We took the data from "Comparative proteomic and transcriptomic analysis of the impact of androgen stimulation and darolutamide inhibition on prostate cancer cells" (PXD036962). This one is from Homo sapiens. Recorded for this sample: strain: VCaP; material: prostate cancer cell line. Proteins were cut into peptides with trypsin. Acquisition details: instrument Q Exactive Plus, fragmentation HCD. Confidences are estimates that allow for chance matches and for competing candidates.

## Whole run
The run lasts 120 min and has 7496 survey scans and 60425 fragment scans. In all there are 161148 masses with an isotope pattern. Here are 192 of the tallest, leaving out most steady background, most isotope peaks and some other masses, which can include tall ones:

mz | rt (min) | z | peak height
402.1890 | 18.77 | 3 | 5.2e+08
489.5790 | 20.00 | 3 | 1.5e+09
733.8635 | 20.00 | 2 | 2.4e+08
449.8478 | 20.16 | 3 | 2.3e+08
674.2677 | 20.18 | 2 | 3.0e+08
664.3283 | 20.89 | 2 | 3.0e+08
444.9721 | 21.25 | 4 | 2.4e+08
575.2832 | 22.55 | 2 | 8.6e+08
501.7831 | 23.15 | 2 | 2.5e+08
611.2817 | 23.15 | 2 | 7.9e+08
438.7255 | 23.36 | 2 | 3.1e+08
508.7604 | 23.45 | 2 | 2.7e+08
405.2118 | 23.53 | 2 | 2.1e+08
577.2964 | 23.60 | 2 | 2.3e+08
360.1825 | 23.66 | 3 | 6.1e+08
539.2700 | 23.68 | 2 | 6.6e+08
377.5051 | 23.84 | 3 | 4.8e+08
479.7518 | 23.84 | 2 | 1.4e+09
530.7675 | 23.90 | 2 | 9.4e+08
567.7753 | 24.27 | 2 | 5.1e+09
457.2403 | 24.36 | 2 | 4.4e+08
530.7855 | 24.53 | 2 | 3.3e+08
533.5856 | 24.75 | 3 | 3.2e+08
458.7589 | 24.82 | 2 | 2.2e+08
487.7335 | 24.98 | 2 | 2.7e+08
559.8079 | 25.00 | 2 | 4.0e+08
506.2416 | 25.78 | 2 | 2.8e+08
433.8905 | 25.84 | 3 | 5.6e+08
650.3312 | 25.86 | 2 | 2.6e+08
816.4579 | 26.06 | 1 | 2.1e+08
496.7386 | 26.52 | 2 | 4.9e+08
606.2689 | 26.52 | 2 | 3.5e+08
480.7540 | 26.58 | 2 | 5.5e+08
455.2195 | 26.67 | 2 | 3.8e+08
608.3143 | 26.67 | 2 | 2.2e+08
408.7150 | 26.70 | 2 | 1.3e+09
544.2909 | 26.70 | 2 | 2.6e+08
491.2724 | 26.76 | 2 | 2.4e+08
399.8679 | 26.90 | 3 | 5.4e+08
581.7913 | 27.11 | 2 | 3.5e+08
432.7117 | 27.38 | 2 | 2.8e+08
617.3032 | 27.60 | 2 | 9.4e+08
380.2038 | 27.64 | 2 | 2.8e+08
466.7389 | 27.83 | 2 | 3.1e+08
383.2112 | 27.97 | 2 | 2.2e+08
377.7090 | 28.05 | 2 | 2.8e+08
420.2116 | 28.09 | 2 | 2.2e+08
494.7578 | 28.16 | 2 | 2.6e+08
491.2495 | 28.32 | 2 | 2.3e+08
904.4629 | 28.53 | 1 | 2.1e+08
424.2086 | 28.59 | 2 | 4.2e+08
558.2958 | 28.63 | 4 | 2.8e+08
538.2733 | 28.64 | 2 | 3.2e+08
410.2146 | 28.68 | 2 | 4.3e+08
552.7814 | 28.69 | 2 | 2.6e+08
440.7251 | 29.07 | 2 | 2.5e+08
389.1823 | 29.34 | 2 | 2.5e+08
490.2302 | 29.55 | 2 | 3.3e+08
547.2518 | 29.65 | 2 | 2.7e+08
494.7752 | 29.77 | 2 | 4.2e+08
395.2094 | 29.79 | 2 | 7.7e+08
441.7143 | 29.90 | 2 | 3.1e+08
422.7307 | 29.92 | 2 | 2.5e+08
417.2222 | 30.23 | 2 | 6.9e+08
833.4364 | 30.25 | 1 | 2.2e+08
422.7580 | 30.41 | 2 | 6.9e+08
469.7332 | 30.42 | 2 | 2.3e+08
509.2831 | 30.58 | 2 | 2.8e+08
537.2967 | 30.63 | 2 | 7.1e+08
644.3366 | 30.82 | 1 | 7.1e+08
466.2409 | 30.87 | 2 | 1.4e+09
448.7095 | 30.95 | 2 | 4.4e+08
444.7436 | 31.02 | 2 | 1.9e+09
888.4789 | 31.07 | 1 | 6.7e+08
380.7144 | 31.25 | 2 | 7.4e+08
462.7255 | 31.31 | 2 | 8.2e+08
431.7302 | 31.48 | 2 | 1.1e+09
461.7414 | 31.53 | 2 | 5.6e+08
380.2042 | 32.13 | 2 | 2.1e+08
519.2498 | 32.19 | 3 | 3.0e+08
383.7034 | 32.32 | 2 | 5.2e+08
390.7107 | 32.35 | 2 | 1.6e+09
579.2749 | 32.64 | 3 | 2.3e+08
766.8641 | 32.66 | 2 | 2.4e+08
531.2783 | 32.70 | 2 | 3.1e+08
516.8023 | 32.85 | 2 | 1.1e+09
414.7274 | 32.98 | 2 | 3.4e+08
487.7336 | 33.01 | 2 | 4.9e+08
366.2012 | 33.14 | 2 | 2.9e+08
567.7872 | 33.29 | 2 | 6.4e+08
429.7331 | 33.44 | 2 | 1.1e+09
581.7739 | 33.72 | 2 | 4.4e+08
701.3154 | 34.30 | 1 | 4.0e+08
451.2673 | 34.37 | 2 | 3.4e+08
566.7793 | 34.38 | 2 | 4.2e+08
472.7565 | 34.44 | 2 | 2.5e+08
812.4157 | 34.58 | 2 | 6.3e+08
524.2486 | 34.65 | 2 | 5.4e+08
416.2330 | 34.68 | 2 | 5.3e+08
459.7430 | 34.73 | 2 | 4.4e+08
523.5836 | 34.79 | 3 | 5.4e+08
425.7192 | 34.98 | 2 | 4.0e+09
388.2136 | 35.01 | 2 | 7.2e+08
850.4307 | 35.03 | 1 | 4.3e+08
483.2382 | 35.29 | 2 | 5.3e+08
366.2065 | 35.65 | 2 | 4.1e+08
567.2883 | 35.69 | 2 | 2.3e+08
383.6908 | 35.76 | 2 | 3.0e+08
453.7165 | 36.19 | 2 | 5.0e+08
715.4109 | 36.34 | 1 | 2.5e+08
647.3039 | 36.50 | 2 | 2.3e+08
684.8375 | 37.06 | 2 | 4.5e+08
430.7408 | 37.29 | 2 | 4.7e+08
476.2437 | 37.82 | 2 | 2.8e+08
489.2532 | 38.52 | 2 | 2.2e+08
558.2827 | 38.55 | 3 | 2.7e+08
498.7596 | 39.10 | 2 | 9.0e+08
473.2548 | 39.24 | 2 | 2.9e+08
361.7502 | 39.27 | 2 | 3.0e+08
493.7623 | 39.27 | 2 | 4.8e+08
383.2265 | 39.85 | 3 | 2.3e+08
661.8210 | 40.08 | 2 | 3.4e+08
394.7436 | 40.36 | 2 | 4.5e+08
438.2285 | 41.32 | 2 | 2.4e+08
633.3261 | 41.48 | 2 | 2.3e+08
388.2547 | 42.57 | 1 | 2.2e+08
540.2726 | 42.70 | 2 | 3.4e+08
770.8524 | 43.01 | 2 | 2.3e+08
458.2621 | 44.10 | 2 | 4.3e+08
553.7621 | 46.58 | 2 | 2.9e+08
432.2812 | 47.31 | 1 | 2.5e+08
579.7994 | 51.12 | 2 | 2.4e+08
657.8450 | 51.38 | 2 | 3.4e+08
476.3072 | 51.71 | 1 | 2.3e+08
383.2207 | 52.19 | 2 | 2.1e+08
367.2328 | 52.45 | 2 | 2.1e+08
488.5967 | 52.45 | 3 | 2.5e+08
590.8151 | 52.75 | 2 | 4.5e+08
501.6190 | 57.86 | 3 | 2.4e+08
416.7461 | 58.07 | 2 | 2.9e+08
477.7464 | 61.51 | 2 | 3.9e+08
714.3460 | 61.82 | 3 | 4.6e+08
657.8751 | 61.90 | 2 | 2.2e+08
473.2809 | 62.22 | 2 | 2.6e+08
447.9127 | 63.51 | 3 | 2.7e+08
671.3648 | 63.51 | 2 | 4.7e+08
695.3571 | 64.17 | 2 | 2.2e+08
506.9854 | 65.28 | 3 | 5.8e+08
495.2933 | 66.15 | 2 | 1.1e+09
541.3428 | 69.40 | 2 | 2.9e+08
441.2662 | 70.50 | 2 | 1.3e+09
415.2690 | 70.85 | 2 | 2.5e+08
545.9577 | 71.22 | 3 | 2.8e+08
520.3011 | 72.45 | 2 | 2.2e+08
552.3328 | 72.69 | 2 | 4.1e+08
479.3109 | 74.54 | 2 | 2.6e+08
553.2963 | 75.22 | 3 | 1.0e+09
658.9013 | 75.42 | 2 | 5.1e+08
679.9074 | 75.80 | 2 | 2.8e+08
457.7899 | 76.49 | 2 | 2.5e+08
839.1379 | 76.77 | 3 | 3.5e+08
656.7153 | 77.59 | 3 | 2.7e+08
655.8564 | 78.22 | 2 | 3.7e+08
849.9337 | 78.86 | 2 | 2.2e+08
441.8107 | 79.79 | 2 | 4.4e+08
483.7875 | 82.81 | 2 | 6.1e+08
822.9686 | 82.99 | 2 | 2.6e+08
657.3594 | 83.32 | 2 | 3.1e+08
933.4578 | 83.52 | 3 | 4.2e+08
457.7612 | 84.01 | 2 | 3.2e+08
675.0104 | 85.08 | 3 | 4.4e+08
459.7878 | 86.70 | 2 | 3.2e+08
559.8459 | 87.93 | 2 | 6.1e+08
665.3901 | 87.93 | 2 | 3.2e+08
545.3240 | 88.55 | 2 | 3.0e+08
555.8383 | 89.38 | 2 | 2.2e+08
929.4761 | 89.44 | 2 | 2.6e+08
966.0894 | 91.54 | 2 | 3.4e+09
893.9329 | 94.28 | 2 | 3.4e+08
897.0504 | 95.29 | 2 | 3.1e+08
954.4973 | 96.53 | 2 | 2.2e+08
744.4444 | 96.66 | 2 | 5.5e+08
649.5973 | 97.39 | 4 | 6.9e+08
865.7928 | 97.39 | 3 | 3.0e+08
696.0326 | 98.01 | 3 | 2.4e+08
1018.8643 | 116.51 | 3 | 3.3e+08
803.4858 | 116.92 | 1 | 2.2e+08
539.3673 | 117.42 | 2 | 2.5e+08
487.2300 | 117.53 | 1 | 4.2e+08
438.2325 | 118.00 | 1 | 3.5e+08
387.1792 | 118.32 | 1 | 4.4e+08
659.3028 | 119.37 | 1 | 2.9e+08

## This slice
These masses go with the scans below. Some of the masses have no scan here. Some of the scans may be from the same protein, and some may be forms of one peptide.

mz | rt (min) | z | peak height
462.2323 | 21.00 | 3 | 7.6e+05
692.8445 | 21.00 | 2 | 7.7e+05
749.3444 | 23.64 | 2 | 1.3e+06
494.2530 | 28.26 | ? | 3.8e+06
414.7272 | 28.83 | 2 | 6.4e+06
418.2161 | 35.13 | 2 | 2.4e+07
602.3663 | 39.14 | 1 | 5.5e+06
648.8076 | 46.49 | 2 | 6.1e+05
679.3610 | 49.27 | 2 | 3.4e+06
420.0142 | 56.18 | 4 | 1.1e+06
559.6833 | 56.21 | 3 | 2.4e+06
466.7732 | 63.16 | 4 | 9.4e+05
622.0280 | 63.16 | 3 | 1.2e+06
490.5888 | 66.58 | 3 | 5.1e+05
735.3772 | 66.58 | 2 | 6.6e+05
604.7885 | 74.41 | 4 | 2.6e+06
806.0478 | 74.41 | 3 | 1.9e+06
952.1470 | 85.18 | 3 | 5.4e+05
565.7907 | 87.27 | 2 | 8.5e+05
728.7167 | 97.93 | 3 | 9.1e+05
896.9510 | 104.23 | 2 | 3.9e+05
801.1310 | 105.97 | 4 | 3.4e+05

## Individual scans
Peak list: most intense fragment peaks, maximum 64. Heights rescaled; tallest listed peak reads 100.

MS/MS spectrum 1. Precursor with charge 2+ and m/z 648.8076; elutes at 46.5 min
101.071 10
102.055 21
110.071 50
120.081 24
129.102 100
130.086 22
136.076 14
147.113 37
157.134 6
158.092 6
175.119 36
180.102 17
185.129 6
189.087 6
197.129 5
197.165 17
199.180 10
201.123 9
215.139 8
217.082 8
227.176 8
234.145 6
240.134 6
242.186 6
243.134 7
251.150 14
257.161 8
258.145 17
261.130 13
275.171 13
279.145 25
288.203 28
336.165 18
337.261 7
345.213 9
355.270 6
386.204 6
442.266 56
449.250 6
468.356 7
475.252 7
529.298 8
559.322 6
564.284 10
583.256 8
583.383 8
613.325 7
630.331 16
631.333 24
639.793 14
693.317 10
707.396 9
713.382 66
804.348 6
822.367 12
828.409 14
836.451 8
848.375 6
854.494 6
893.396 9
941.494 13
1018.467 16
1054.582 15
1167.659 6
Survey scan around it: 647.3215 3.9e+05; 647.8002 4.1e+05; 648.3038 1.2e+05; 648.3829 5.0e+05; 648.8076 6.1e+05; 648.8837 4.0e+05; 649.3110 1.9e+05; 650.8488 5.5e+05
Candidate sequences:
- [Formyl]-LHGLDEEAEQK | strong
Assigned peaks: Q immonium (101.071) | E immonium (102.055) | H immonium (110.071) | y1-H2O (129.102) | y1-NH3 (130.086) | y1 (147.113) | a2 (251.150) | y2-H2O (257.161) | y2-NH3 (258.145) | b2-H2O (261.130) | y2 (275.171) | b2 (279.145) | b3 (336.165) | y3-H2O (386.204) | b4 (449.250) | y4 (475.252) | b5 (564.284) | precursor-H2O²⁺ (639.793) | b6 (693.317) | b7-H2O (804.348) | b7 (822.367) | y7 (848.375) | b8 (893.396) | y9 (1018.467)

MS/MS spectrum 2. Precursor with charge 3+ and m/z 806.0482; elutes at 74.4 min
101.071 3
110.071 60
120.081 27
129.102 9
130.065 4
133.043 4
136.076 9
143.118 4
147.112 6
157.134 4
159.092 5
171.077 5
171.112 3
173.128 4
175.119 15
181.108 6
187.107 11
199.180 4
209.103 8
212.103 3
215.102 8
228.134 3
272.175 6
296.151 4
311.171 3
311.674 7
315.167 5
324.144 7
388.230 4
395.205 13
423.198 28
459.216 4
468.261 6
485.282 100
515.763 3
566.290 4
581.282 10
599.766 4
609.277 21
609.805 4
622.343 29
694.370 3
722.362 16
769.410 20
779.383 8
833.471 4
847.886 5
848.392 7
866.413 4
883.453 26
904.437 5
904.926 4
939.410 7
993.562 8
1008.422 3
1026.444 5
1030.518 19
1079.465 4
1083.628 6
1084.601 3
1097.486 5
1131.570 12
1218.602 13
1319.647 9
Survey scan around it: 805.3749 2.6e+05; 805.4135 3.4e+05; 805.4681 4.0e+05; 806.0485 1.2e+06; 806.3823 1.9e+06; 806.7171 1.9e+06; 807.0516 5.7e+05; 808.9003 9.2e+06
Candidate sequences:
- DVAHWLGC[Carbamidomethyl]SATSTFNFHPNVR | very strong
Assigned peaks: H immonium (110.071) | F immonium (120.081) | C(cam) immonium (133.043) | internal VA-CO (143.118) | W immonium (159.092) | internal VA (171.112) | y1 (175.119) | internal AH-CO (181.108) | a2 (187.107) | internal AH (209.103) | b4²⁺ (212.103) | b2 (215.102) | internal HW-CO (296.151) | internal PNV (311.171) | y5²⁺ (311.674) | internal HW (324.144) | y3 (388.230) | a4 (395.205) | b4 (423.198) | y4-NH3 (468.261) | y4 (485.282) | y8²⁺ (515.763) | y9²⁺ (566.290) | a5 (581.282) | b11²⁺ (599.766) | b5 (609.277) | y10²⁺ (609.805) | y5 (622.343) | a6 (694.370) | b6 (722.362) | y6 (769.410) | b7 (779.383) | y15²⁺ (847.886) | y15²⁺ 13C (848.392) | y7 (883.453) | y16²⁺ (904.437) | b8 (939.410) | b9 (1026.444) | y8 (1030.518) | b10-H2O (1079.465) | b10 (1097.486) | y9 (1131.570) | y10 (1218.602) | y11 (1319.647)

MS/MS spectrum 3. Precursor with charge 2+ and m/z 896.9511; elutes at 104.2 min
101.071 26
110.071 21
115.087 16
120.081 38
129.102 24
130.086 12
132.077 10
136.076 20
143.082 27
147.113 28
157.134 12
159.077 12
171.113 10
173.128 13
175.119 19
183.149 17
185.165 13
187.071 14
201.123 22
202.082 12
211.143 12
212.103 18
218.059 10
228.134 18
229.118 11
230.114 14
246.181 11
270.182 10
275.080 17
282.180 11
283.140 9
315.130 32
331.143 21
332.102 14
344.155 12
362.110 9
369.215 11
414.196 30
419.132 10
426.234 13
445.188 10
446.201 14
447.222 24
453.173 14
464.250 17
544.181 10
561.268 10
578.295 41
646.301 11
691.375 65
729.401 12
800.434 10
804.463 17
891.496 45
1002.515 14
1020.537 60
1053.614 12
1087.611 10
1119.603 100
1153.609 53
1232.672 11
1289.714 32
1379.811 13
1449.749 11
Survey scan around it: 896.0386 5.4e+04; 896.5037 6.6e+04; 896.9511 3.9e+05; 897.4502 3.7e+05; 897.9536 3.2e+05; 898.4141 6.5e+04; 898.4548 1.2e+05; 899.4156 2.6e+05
Candidate sequences:
- AASNC[Carbamidomethyl]GIVESILNW[Dioxidation]VK | strong
Assigned peaks: a2 (115.087) | y1-H2O (129.102) | y1-NH3 (130.086) | b2 (143.082) | y1 (147.113) | internal AS (159.077) | internal GI (171.113) | internal SI-CO (173.128) | internal SI (201.123) | internal SN (202.082) | b3-H2O (212.103) | internal C[Carbamidomethyl]G (218.059) | internal LN (228.134) | internal VE (229.118) | b3 (230.114) | y2 (246.181) | internal GIV (270.182) | internal NC[Carbamidomethyl] (275.080) | internal C[Carbamidomethyl]GI (331.143) | internal NC[Carbamidomethyl]G (332.102) | b4 (344.155) | internal SNC[Carbamidomethyl] (362.110) | internal SNC[Carbamidomethyl]G (419.132) | internal NC[Carbamidomethyl]GI (445.188) | internal LNW[Dioxidation] (446.201) | y3-NH3 (447.222) | y3 (464.250) | b6-NH3 (544.181) | y4-NH3 (561.268) | y4 (578.295) | y5 (691.375) | y6 (804.463) | y7 (891.496) | y8-H2O (1002.515) | y8 (1020.537) | y9 (1119.603) | y11 (1289.714) | y12 (1449.749)

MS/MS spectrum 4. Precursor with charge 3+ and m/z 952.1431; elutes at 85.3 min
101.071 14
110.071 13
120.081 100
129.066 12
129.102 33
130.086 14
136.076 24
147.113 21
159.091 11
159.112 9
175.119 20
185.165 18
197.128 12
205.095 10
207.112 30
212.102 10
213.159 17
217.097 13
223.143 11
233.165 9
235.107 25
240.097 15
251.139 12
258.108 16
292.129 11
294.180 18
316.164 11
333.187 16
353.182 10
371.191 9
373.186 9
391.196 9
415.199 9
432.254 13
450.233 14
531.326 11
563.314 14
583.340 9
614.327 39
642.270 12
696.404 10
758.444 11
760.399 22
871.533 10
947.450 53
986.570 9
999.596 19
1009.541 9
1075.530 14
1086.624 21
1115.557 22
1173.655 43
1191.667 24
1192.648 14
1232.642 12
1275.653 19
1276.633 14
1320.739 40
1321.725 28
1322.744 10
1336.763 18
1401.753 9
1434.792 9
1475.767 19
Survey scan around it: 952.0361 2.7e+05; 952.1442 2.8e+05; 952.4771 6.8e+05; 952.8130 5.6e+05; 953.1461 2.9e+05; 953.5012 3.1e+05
Candidate sequences:
- FSVGFSPASEEQLSISLKPYTYEFK | strong
Assigned peaks: Q immonium (101.071) | F immonium (120.081) | y1-H2O (129.102) | y1-NH3 (130.086) | Y immonium (136.076) | y1 (147.113) | a2 (207.112) | b2-H2O (217.097) | b2 (235.107) | internal GFS (292.129) | y2 (294.180) | b3-H2O (316.164) | internal EQL-H2O (353.182) | internal EQL (371.191) | b4-H2O (373.186) | b4 (391.196) | internal PASEEQ (642.270) | y7 (947.450) | y8 (1075.530) | y19²⁺ (1115.557) | y10 (1275.653) | y12 (1475.767)

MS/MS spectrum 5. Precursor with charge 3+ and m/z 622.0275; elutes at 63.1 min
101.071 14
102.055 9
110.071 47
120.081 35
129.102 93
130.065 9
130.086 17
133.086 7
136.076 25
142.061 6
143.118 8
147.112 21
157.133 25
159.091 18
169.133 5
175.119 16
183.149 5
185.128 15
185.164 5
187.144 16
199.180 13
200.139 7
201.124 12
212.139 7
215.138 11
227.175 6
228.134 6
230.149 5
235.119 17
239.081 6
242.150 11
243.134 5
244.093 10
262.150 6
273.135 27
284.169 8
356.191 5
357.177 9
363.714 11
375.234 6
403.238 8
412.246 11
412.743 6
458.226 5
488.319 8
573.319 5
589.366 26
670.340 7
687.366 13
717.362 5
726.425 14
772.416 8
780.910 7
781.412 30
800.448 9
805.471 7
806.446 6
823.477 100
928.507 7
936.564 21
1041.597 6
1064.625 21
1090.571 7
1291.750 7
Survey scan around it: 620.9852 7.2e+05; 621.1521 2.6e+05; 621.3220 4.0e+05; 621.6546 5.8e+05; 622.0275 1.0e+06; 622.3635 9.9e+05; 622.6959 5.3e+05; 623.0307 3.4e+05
Candidate sequences:
- KTTIENIQLPHTLLSR | very strong
Assigned peaks: Q immonium (101.071) | E immonium (102.055) | H immonium (110.071) | y1 (175.119) | internal TI-CO (187.144) | internal LL-CO (199.180) | internal NI-CO (200.139) | internal LS (201.124) | b2-H2O (212.139) | internal TI (215.138) | internal LL (227.175) | internal NI (228.134) | b2 (230.149) | internal PH (235.119) | internal IQ (242.150) | internal IE (243.134) | internal EN (244.093) | y2 (262.150) | internal NIQ (356.191) | internal IEN (357.177) | y6²⁺ (363.714) | y3 (375.234) | y7-H2O²⁺ (403.238) | y7²⁺ (412.246) | internal TIEN (458.226) | y4 (488.319) | b5 (573.319) | y5 (589.366) | b6-NH3 (670.340) | b6 (687.366) | y6 (726.425) | b7 (800.448) | y7-H2O (805.471) | y7-NH3 (806.446) | y7 (823.477) | b8 (928.507) | y8 (936.564) | b9 (1041.597) | y9 (1064.625) | y11 (1291.750)

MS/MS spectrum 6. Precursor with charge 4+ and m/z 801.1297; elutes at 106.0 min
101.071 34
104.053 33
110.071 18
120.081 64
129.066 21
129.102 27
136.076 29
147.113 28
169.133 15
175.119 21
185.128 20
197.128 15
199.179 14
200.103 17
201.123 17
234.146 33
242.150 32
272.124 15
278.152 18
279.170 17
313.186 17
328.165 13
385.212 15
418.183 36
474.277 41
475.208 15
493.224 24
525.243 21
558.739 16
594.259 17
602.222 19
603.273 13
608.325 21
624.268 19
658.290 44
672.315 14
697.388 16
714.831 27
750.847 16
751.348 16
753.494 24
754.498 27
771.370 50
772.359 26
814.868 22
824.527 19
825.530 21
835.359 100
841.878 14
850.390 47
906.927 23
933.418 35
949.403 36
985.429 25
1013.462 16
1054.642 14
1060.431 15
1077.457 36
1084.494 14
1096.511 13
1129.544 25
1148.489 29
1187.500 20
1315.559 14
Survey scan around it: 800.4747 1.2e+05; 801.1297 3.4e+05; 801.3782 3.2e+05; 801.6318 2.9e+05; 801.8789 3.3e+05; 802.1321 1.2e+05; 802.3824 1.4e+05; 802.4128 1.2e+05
Candidate sequences:
- KHSADVMSEMAQIAEALLQAGANPNM[Oxidation]QDSK | very strong
Assigned peaks: Q immonium (101.071) | M immonium (104.053) | H immonium (110.071) | internal AG (129.066) | y1-H2O (129.102) | y1 (147.113) | internal IA (185.128) | internal AQ (200.103) | y2 (234.146) | internal QI (242.150) | internal AEA (272.124) | internal AQI (313.186) | y7²⁺ (418.183) | y8²⁺ (475.208) | b9²⁺ (493.224) | b10²⁺ (558.739) | b11²⁺ (594.259) | internal PNM[Oxidation]QD (602.222) | y5 (624.268) | b12²⁺ (658.290) | b13²⁺ (714.831) | b7-H2O (751.348) | b15²⁺ (814.868) | y7 (835.359) | b16-NH3²⁺ (841.878) | b16²⁺ (850.390) | b17²⁺ (906.927) | y8 (949.403) | b9 (985.429) | y10-CH4SO (1013.462) | y10-NH3 (1060.431) | y10 (1077.457) | y11-CH4SO (1084.494) | y11 (1148.489) | b11 (1187.500) | b12 (1315.559)

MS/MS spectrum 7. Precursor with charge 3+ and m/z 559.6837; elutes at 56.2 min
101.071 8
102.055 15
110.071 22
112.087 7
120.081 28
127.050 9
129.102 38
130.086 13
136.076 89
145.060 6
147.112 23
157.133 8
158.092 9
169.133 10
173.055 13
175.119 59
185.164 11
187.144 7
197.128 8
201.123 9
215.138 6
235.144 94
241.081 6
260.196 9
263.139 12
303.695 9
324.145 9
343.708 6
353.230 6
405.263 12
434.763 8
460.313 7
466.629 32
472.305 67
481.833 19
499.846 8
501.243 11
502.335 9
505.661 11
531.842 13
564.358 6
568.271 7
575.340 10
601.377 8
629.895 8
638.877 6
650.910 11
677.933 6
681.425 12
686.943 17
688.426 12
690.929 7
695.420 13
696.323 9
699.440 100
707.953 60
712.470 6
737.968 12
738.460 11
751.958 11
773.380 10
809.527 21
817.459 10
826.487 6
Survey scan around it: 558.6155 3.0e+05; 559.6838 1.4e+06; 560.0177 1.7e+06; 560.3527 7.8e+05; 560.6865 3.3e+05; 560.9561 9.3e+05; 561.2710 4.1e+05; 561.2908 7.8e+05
Candidate sequences:
- YVPVRPRPPITLLR | very strong
Assigned peaks: R-NH3 immonium (112.087) | Y immonium (136.076) | y1-NH3 (158.092) | internal VP-CO (169.133) | y1 (175.119) | internal IT-CO (187.144) | internal VP (197.128) | internal IT (215.138) | a2 (235.144) | b2 (263.139) | internal PVR (353.230) | y7²⁺ (405.263) | b7²⁺ (434.763) | y12³⁺ (472.305) | y4 (502.335) | y9²⁺ (531.842) | y10-NH3²⁺ (601.377) | b11²⁺ (638.877) | y11-NH3²⁺ (650.910) | b12²⁺ (695.420) | y12-NH3²⁺ (699.440) | y12²⁺ (707.953) | y6 (712.470) | b13²⁺ (751.958) | y7 (809.527)

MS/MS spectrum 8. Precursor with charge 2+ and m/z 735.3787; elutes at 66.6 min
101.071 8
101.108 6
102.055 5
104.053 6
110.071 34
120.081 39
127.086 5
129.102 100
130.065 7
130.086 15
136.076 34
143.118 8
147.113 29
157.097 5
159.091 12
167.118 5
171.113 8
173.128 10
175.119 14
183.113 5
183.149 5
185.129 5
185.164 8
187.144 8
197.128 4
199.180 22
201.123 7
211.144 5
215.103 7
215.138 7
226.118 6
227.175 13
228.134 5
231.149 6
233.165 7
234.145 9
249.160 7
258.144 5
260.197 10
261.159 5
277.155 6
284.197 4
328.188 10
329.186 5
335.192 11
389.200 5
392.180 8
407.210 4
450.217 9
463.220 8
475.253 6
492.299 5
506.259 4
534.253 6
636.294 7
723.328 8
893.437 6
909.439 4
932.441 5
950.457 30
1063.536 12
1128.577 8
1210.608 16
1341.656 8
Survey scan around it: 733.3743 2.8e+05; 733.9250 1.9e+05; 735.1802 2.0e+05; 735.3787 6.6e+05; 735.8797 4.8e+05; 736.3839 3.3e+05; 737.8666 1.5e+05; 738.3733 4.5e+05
Candidate sequences:
- KMFIGGLSWDTSK | very strong
Assigned peaks: a1 (101.108) | M immonium (104.053) | F immonium (120.081) | y1-H2O (129.102) | y1-NH3 (130.086) | y1 (147.113) | W immonium (159.091) | internal IGG (228.134) | y2 (234.145) | internal GLS (258.144) | y3 (335.192) | b3-H2O (389.200) | b3 (407.210) | y4 (450.217) | y5 (636.294) | y6 (723.328) | y8 (893.437) | y9-H2O (932.441) | y9 (950.457) | y10 (1063.536) | y11 (1210.608) | y12 (1341.656)

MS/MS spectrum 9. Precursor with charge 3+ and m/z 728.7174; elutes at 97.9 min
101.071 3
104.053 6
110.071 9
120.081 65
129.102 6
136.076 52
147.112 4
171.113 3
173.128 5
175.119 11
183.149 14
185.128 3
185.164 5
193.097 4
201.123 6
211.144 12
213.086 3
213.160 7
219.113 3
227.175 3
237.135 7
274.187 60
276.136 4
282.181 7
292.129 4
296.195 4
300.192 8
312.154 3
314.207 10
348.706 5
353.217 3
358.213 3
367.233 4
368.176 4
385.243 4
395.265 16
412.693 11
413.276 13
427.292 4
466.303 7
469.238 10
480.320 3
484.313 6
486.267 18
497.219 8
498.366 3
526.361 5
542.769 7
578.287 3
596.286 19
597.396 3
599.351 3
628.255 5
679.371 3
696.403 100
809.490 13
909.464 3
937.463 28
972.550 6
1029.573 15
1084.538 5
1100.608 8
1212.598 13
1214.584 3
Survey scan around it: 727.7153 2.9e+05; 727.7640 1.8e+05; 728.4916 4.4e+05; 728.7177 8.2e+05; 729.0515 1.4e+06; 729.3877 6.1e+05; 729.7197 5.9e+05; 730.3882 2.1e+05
Candidate sequences:
- VHMEVMPLFAGYLPLPDVR | very strong
Assigned peaks: M immonium (104.053) | H immonium (110.071) | F immonium (120.081) | Y immonium (136.076) | y1 (175.119) | internal PL-CO (183.149) | internal PL (211.144) | internal PD (213.086) | internal FA (219.113) | b2 (237.135) | y2 (274.187) | internal FAG (276.136) | internal AGY (292.129) | internal PDV (312.154) | y6²⁺ (348.706) | internal PLF (358.213) | b3 (368.176) | b7²⁺ (412.693) | b8²⁺ (469.238) | y4 (486.267) | b4 (497.219) | b9²⁺ (542.769) | b10²⁺ (578.287) | b5 (596.286) | y5 (599.351) | y6-NH3 (679.371) | y6 (696.403) | y7 (809.490) | a8 (909.464) | b8 (937.463) | y8 (972.550) | y9 (1029.573) | b9 (1084.538) | y10 (1100.608) | b11 (1212.598)

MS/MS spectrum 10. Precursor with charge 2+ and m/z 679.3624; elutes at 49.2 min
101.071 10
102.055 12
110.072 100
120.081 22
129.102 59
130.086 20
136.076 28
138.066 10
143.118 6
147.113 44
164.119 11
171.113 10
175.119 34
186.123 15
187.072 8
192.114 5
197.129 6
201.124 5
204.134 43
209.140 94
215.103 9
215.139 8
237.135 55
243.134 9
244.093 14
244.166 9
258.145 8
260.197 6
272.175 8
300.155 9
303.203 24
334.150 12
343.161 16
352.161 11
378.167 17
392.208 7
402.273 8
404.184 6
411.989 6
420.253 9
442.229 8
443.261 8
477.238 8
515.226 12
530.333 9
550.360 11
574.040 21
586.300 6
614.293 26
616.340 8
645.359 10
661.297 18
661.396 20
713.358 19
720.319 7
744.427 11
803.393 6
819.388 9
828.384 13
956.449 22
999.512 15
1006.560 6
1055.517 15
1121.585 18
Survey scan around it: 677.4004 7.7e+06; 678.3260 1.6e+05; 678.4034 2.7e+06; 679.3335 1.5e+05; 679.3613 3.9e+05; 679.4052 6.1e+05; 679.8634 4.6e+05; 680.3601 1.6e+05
Candidate sequences:
- HVDYVVDQVVGK | very strong
Assigned peaks: Q immonium (101.071) | H immonium (110.072) | y1-H2O (129.102) | y1-NH3 (130.086) | Y immonium (136.076) | y1 (147.113) | y2-H2O (186.123) | y2 (204.134) | a2 (209.140) | internal VD (215.103) | b2 (237.135) | internal DQ (244.093) | y3 (303.203) | b3-H2O (334.150) | internal VDQ (343.161) | b3 (352.161) | internal VDY (378.167) | y4 (402.273) | internal VVDQ (442.229) | internal VDYV (477.238) | b4 (515.226) | y5 (530.333) | a5 (586.300) | b5 (614.293) | y6 (645.359) | b6 (713.358) | y7 (744.427) | b7 (828.384) | b8 (956.449) | y9 (1006.560) | b9 (1055.517) | y10 (1121.585)

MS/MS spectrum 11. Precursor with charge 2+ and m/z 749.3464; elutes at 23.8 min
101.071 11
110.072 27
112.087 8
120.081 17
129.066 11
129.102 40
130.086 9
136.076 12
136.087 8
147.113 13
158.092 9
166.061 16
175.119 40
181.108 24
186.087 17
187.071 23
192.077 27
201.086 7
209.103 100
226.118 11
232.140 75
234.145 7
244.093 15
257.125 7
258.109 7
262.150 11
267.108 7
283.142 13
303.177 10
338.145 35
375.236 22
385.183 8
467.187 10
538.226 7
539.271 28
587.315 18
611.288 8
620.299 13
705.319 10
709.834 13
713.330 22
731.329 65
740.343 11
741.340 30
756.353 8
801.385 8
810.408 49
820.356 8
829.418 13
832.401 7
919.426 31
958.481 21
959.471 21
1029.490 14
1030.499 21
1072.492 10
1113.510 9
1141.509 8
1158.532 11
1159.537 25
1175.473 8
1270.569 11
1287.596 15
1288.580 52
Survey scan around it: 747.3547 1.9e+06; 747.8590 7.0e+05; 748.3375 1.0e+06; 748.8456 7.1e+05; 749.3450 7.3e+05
Candidate sequences:
- AGGAGASSEPPGPSEAR | strong
Assigned peaks: a2 (101.071) | R-NH3 immonium (112.087) | b2 (129.066) | a3 (158.092) | y1 (175.119) | b3 (186.087) | b4 (257.125) | b6 (385.183) | y16-NH3²⁺ (705.319) | precursor-H2O²⁺ (740.343) | y8 (810.408) | y11 (1113.510)

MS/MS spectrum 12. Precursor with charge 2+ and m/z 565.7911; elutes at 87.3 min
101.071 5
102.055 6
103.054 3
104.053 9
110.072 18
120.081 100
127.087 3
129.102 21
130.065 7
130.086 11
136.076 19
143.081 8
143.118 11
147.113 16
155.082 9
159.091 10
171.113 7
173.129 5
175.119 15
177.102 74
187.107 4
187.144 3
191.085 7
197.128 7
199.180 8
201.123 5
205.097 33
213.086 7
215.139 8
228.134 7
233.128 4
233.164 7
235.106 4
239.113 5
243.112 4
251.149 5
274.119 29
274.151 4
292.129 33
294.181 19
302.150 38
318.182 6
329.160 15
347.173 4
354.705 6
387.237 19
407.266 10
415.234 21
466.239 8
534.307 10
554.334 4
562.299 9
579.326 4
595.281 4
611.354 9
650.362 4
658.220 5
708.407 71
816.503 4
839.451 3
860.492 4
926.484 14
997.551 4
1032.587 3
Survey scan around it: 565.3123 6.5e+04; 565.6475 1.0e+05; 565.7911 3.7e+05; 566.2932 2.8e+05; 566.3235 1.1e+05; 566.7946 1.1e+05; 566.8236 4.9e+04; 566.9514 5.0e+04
Candidate sequences:
- GFSMPGFLFK | very strong
Assigned peaks: M immonium (104.053) | F immonium (120.081) | internal PG-CO (127.087) | y1-H2O (129.102) | y1-NH3 (130.086) | y1 (147.113) | internal PG (155.082) | a2 (177.102) | b2 (205.097) | internal FS (235.106) | b3-H2O (274.119) | b3 (292.129) | y2 (294.181) | internal PGF (302.150) | internal GFL (318.182) | y6²⁺ (354.705) | y3 (407.266) | internal PGFL (415.234) | y4 (554.334) | internal PGFLF (562.299) | y5 (611.354) | y6 (708.407) | y7 (839.451) | y8 (926.484)

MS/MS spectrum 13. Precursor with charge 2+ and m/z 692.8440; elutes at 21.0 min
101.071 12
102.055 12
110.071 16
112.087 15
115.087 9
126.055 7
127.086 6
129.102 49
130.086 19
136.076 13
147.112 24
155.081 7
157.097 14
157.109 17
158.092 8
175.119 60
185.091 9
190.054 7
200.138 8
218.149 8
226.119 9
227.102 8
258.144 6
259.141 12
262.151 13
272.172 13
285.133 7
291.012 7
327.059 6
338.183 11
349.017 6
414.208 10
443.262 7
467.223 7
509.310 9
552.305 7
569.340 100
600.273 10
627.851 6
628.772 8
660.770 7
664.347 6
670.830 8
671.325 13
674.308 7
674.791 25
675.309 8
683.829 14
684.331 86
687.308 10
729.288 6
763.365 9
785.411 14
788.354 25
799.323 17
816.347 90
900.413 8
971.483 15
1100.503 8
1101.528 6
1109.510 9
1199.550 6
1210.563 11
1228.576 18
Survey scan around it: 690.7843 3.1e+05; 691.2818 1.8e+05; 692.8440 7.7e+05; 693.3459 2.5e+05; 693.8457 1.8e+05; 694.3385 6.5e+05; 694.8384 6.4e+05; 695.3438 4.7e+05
Candidate sequences:
- RQEGESEPPVTR | very strong
Assigned peaks: Q immonium (101.071) | E immonium (102.055) | R-NH3 immonium (112.087) | y1-H2O (157.109) | y1-NH3 (158.092) | y1 (175.119) | internal EP (227.102) | y2-NH3 (259.141) | b3 (414.208) | y5-NH3 (552.305) | y5 (569.340) | b5 (600.273) | precursor-H2O²⁺ (683.829) | precursor-NH3²⁺ (684.331) | b6 (687.308) | y7 (785.411) | a7 (788.354) | b7-NH3 (799.323) | b7 (816.347) | y9 (971.483) | y10 (1100.503) | b10 (1109.510) | b11 (1210.563) | y11 (1228.576)

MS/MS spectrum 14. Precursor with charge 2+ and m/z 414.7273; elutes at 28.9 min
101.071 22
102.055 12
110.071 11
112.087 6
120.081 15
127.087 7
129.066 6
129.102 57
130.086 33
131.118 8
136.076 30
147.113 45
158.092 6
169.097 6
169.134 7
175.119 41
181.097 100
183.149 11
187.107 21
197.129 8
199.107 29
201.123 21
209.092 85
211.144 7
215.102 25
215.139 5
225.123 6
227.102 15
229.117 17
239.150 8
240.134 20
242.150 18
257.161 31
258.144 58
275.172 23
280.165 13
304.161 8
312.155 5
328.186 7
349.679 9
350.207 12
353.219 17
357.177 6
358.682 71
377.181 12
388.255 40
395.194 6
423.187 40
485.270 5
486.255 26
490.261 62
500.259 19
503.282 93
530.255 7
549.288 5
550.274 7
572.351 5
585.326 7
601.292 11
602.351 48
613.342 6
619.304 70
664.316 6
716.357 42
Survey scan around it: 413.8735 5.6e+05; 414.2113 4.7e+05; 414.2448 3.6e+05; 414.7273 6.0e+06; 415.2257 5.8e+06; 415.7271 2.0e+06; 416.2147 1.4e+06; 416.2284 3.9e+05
Candidate sequences:
- EPVDLQK | very strong
Assigned peaks: Q immonium (101.071) | a1 (102.055) | y1-H2O (129.102) | y1-NH3 (130.086) | y1 (147.113) | a2 (199.107) | b2-H2O (209.092) | b2 (227.102) | y2-H2O (257.161) | y2-NH3 (258.144) | y2 (275.172) | internal PVD (312.155) | internal VDL (328.186) | y6²⁺ (350.207) | internal DLQ (357.177) | y3 (388.255) | b4-H2O (423.187) | y4-H2O (485.270) | y4-NH3 (486.255) | y4 (503.282) | y5-NH3 (585.326) | y5 (602.351)

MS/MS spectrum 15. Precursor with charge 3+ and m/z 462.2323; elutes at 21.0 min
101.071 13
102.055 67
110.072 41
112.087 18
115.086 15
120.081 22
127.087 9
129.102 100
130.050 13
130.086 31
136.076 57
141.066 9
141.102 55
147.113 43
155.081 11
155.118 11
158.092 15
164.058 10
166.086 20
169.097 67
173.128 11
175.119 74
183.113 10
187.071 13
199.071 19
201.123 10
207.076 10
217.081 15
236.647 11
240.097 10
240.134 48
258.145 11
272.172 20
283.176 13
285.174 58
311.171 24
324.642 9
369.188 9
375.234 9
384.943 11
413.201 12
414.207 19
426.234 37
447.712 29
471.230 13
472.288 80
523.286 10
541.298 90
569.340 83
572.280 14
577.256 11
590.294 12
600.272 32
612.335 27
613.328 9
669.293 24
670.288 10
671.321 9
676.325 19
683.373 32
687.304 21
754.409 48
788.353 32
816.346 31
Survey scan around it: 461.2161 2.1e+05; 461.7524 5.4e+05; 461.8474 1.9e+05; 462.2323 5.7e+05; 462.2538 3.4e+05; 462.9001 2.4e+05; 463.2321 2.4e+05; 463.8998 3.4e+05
The same neutral mass as scan 13, at another charge and at about the same time. Shared peaks include that scan's b3, b5, b6, b7, y1 and y5.
Candidate sequences:
- RQEGESEPPVTR | very strong
Assigned peaks: Q immonium (101.071) | E immonium (102.055) | R-NH3 immonium (112.087) | y1-NH3 (158.092) | y1 (175.119) | y4²⁺ (236.647) | y5²⁺ (285.174) | y3 (375.234) | b3 (414.207) | b4 (471.230) | y4 (472.288) | y5 (569.340) | a5 (572.280) | b5 (600.272) | b6-H2O (669.293) | b6 (687.304) | a7 (788.353) | b7 (816.346)

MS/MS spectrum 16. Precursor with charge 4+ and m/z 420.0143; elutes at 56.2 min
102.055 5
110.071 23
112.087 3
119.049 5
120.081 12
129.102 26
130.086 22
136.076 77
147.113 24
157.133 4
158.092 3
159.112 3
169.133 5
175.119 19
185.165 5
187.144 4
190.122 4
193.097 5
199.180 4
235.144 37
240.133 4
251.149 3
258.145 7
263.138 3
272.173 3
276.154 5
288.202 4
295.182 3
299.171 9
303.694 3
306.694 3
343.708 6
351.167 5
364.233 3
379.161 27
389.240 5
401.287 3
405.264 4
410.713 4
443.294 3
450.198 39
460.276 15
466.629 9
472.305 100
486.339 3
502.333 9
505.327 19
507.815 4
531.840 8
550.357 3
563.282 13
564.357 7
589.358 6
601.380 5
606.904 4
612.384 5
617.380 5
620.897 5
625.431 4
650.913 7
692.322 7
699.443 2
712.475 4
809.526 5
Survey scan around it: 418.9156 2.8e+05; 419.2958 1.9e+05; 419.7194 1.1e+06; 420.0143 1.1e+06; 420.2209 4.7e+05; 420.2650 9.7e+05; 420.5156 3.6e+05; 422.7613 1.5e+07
Same neutral mass as scan 7, at another charge and at about the same time. Shared peaks include scan 7's b2, y1, y4, y6, y7, y7²⁺, y9²⁺ and y12³⁺.
Candidate sequences:
- YVPVRPRPPITLLR | very strong
Assigned peaks: R-NH3 immonium (112.087) | Y immonium (136.076) | y1-NH3 (158.092) | y1 (175.119) | a2 (235.144) | b2 (263.138) | y2 (288.202) | y3 (401.287) | y7²⁺ (405.264) | y12³⁺ (472.305) | y4 (502.333) | y13³⁺ (505.327) | y9²⁺ (531.840) | y10-NH3²⁺ (601.380) | y11-NH3²⁺ (650.913) | y12-NH3²⁺ (699.443) | y6 (712.475) | y7 (809.526)

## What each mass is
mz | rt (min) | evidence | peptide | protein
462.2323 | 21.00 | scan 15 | RQEGESEPPVTR | TRMT2A
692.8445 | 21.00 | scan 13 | RQEGESEPPVTR | TRMT2A
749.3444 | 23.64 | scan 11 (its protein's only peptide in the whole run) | AGGAGASSEPPGPSEAR | RFLNA (rests on one peptide)
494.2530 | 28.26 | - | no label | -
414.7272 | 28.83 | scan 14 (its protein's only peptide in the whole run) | EPVDLQK | ZNF148 (rests on one peptide)
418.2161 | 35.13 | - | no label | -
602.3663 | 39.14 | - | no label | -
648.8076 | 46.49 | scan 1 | [Formyl]-LHGLDEEAEQK | MCM4
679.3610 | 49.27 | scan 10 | HVDYVVDQVVGK | TOP2B
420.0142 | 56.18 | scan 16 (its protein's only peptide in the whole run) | YVPVRPRPPITLLR | SAP130 (rests on one peptide)
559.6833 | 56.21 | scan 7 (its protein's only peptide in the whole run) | YVPVRPRPPITLLR | SAP130 (rests on one peptide)
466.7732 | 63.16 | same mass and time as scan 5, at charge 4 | KTTIENIQLPHTLLSR | MCM4
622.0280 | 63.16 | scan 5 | KTTIENIQLPHTLLSR | MCM4
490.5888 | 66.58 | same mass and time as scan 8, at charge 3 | KMFIGGLSWDTSK | HNRNPDL
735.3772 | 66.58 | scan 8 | KMFIGGLSWDTSK | HNRNPDL
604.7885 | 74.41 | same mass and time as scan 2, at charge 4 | DVAHWLGC[Carbamidomethyl]SATSTFNFHPNVR | SNRNP200
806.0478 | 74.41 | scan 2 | DVAHWLGC[Carbamidomethyl]SATSTFNFHPNVR | SNRNP200
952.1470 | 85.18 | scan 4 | FSVGFSPASEEQLSISLKPYTYEFK | TRAPPC10
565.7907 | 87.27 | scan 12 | GFSMPGFLFK | TRIO
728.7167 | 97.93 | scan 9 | VHMEVMPLFAGYLPLPDVR | TRAPPC10
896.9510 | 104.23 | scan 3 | AASNC[Carbamidomethyl]GIVESILNW[Dioxidation]VK | TOP2B
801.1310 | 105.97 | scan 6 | KHSADVMSEMAQIAEALLQAGANPNM[Oxidation]QDSK | ANKFY1

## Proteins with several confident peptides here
- Scans 1 and 5: 2 peptides of DNA replication licensing factor MCM4 (MCM4, P33991). These scans cover residues 429-439 and 628-643 of its 863 residues.
- Scans 3 and 10: 2 peptides of DNA topoisomerase 2-beta (TOP2B, Q02880). These scans cover residues 346-357 and 422-437 of its 1626 residues.
- Scans 4 and 9: 2 peptides of Trafficking protein particle complex subunit 10 (TRAPPC10, P48553). These scans cover residues 1027-1051 and 1145-1163 of its 1259 residues.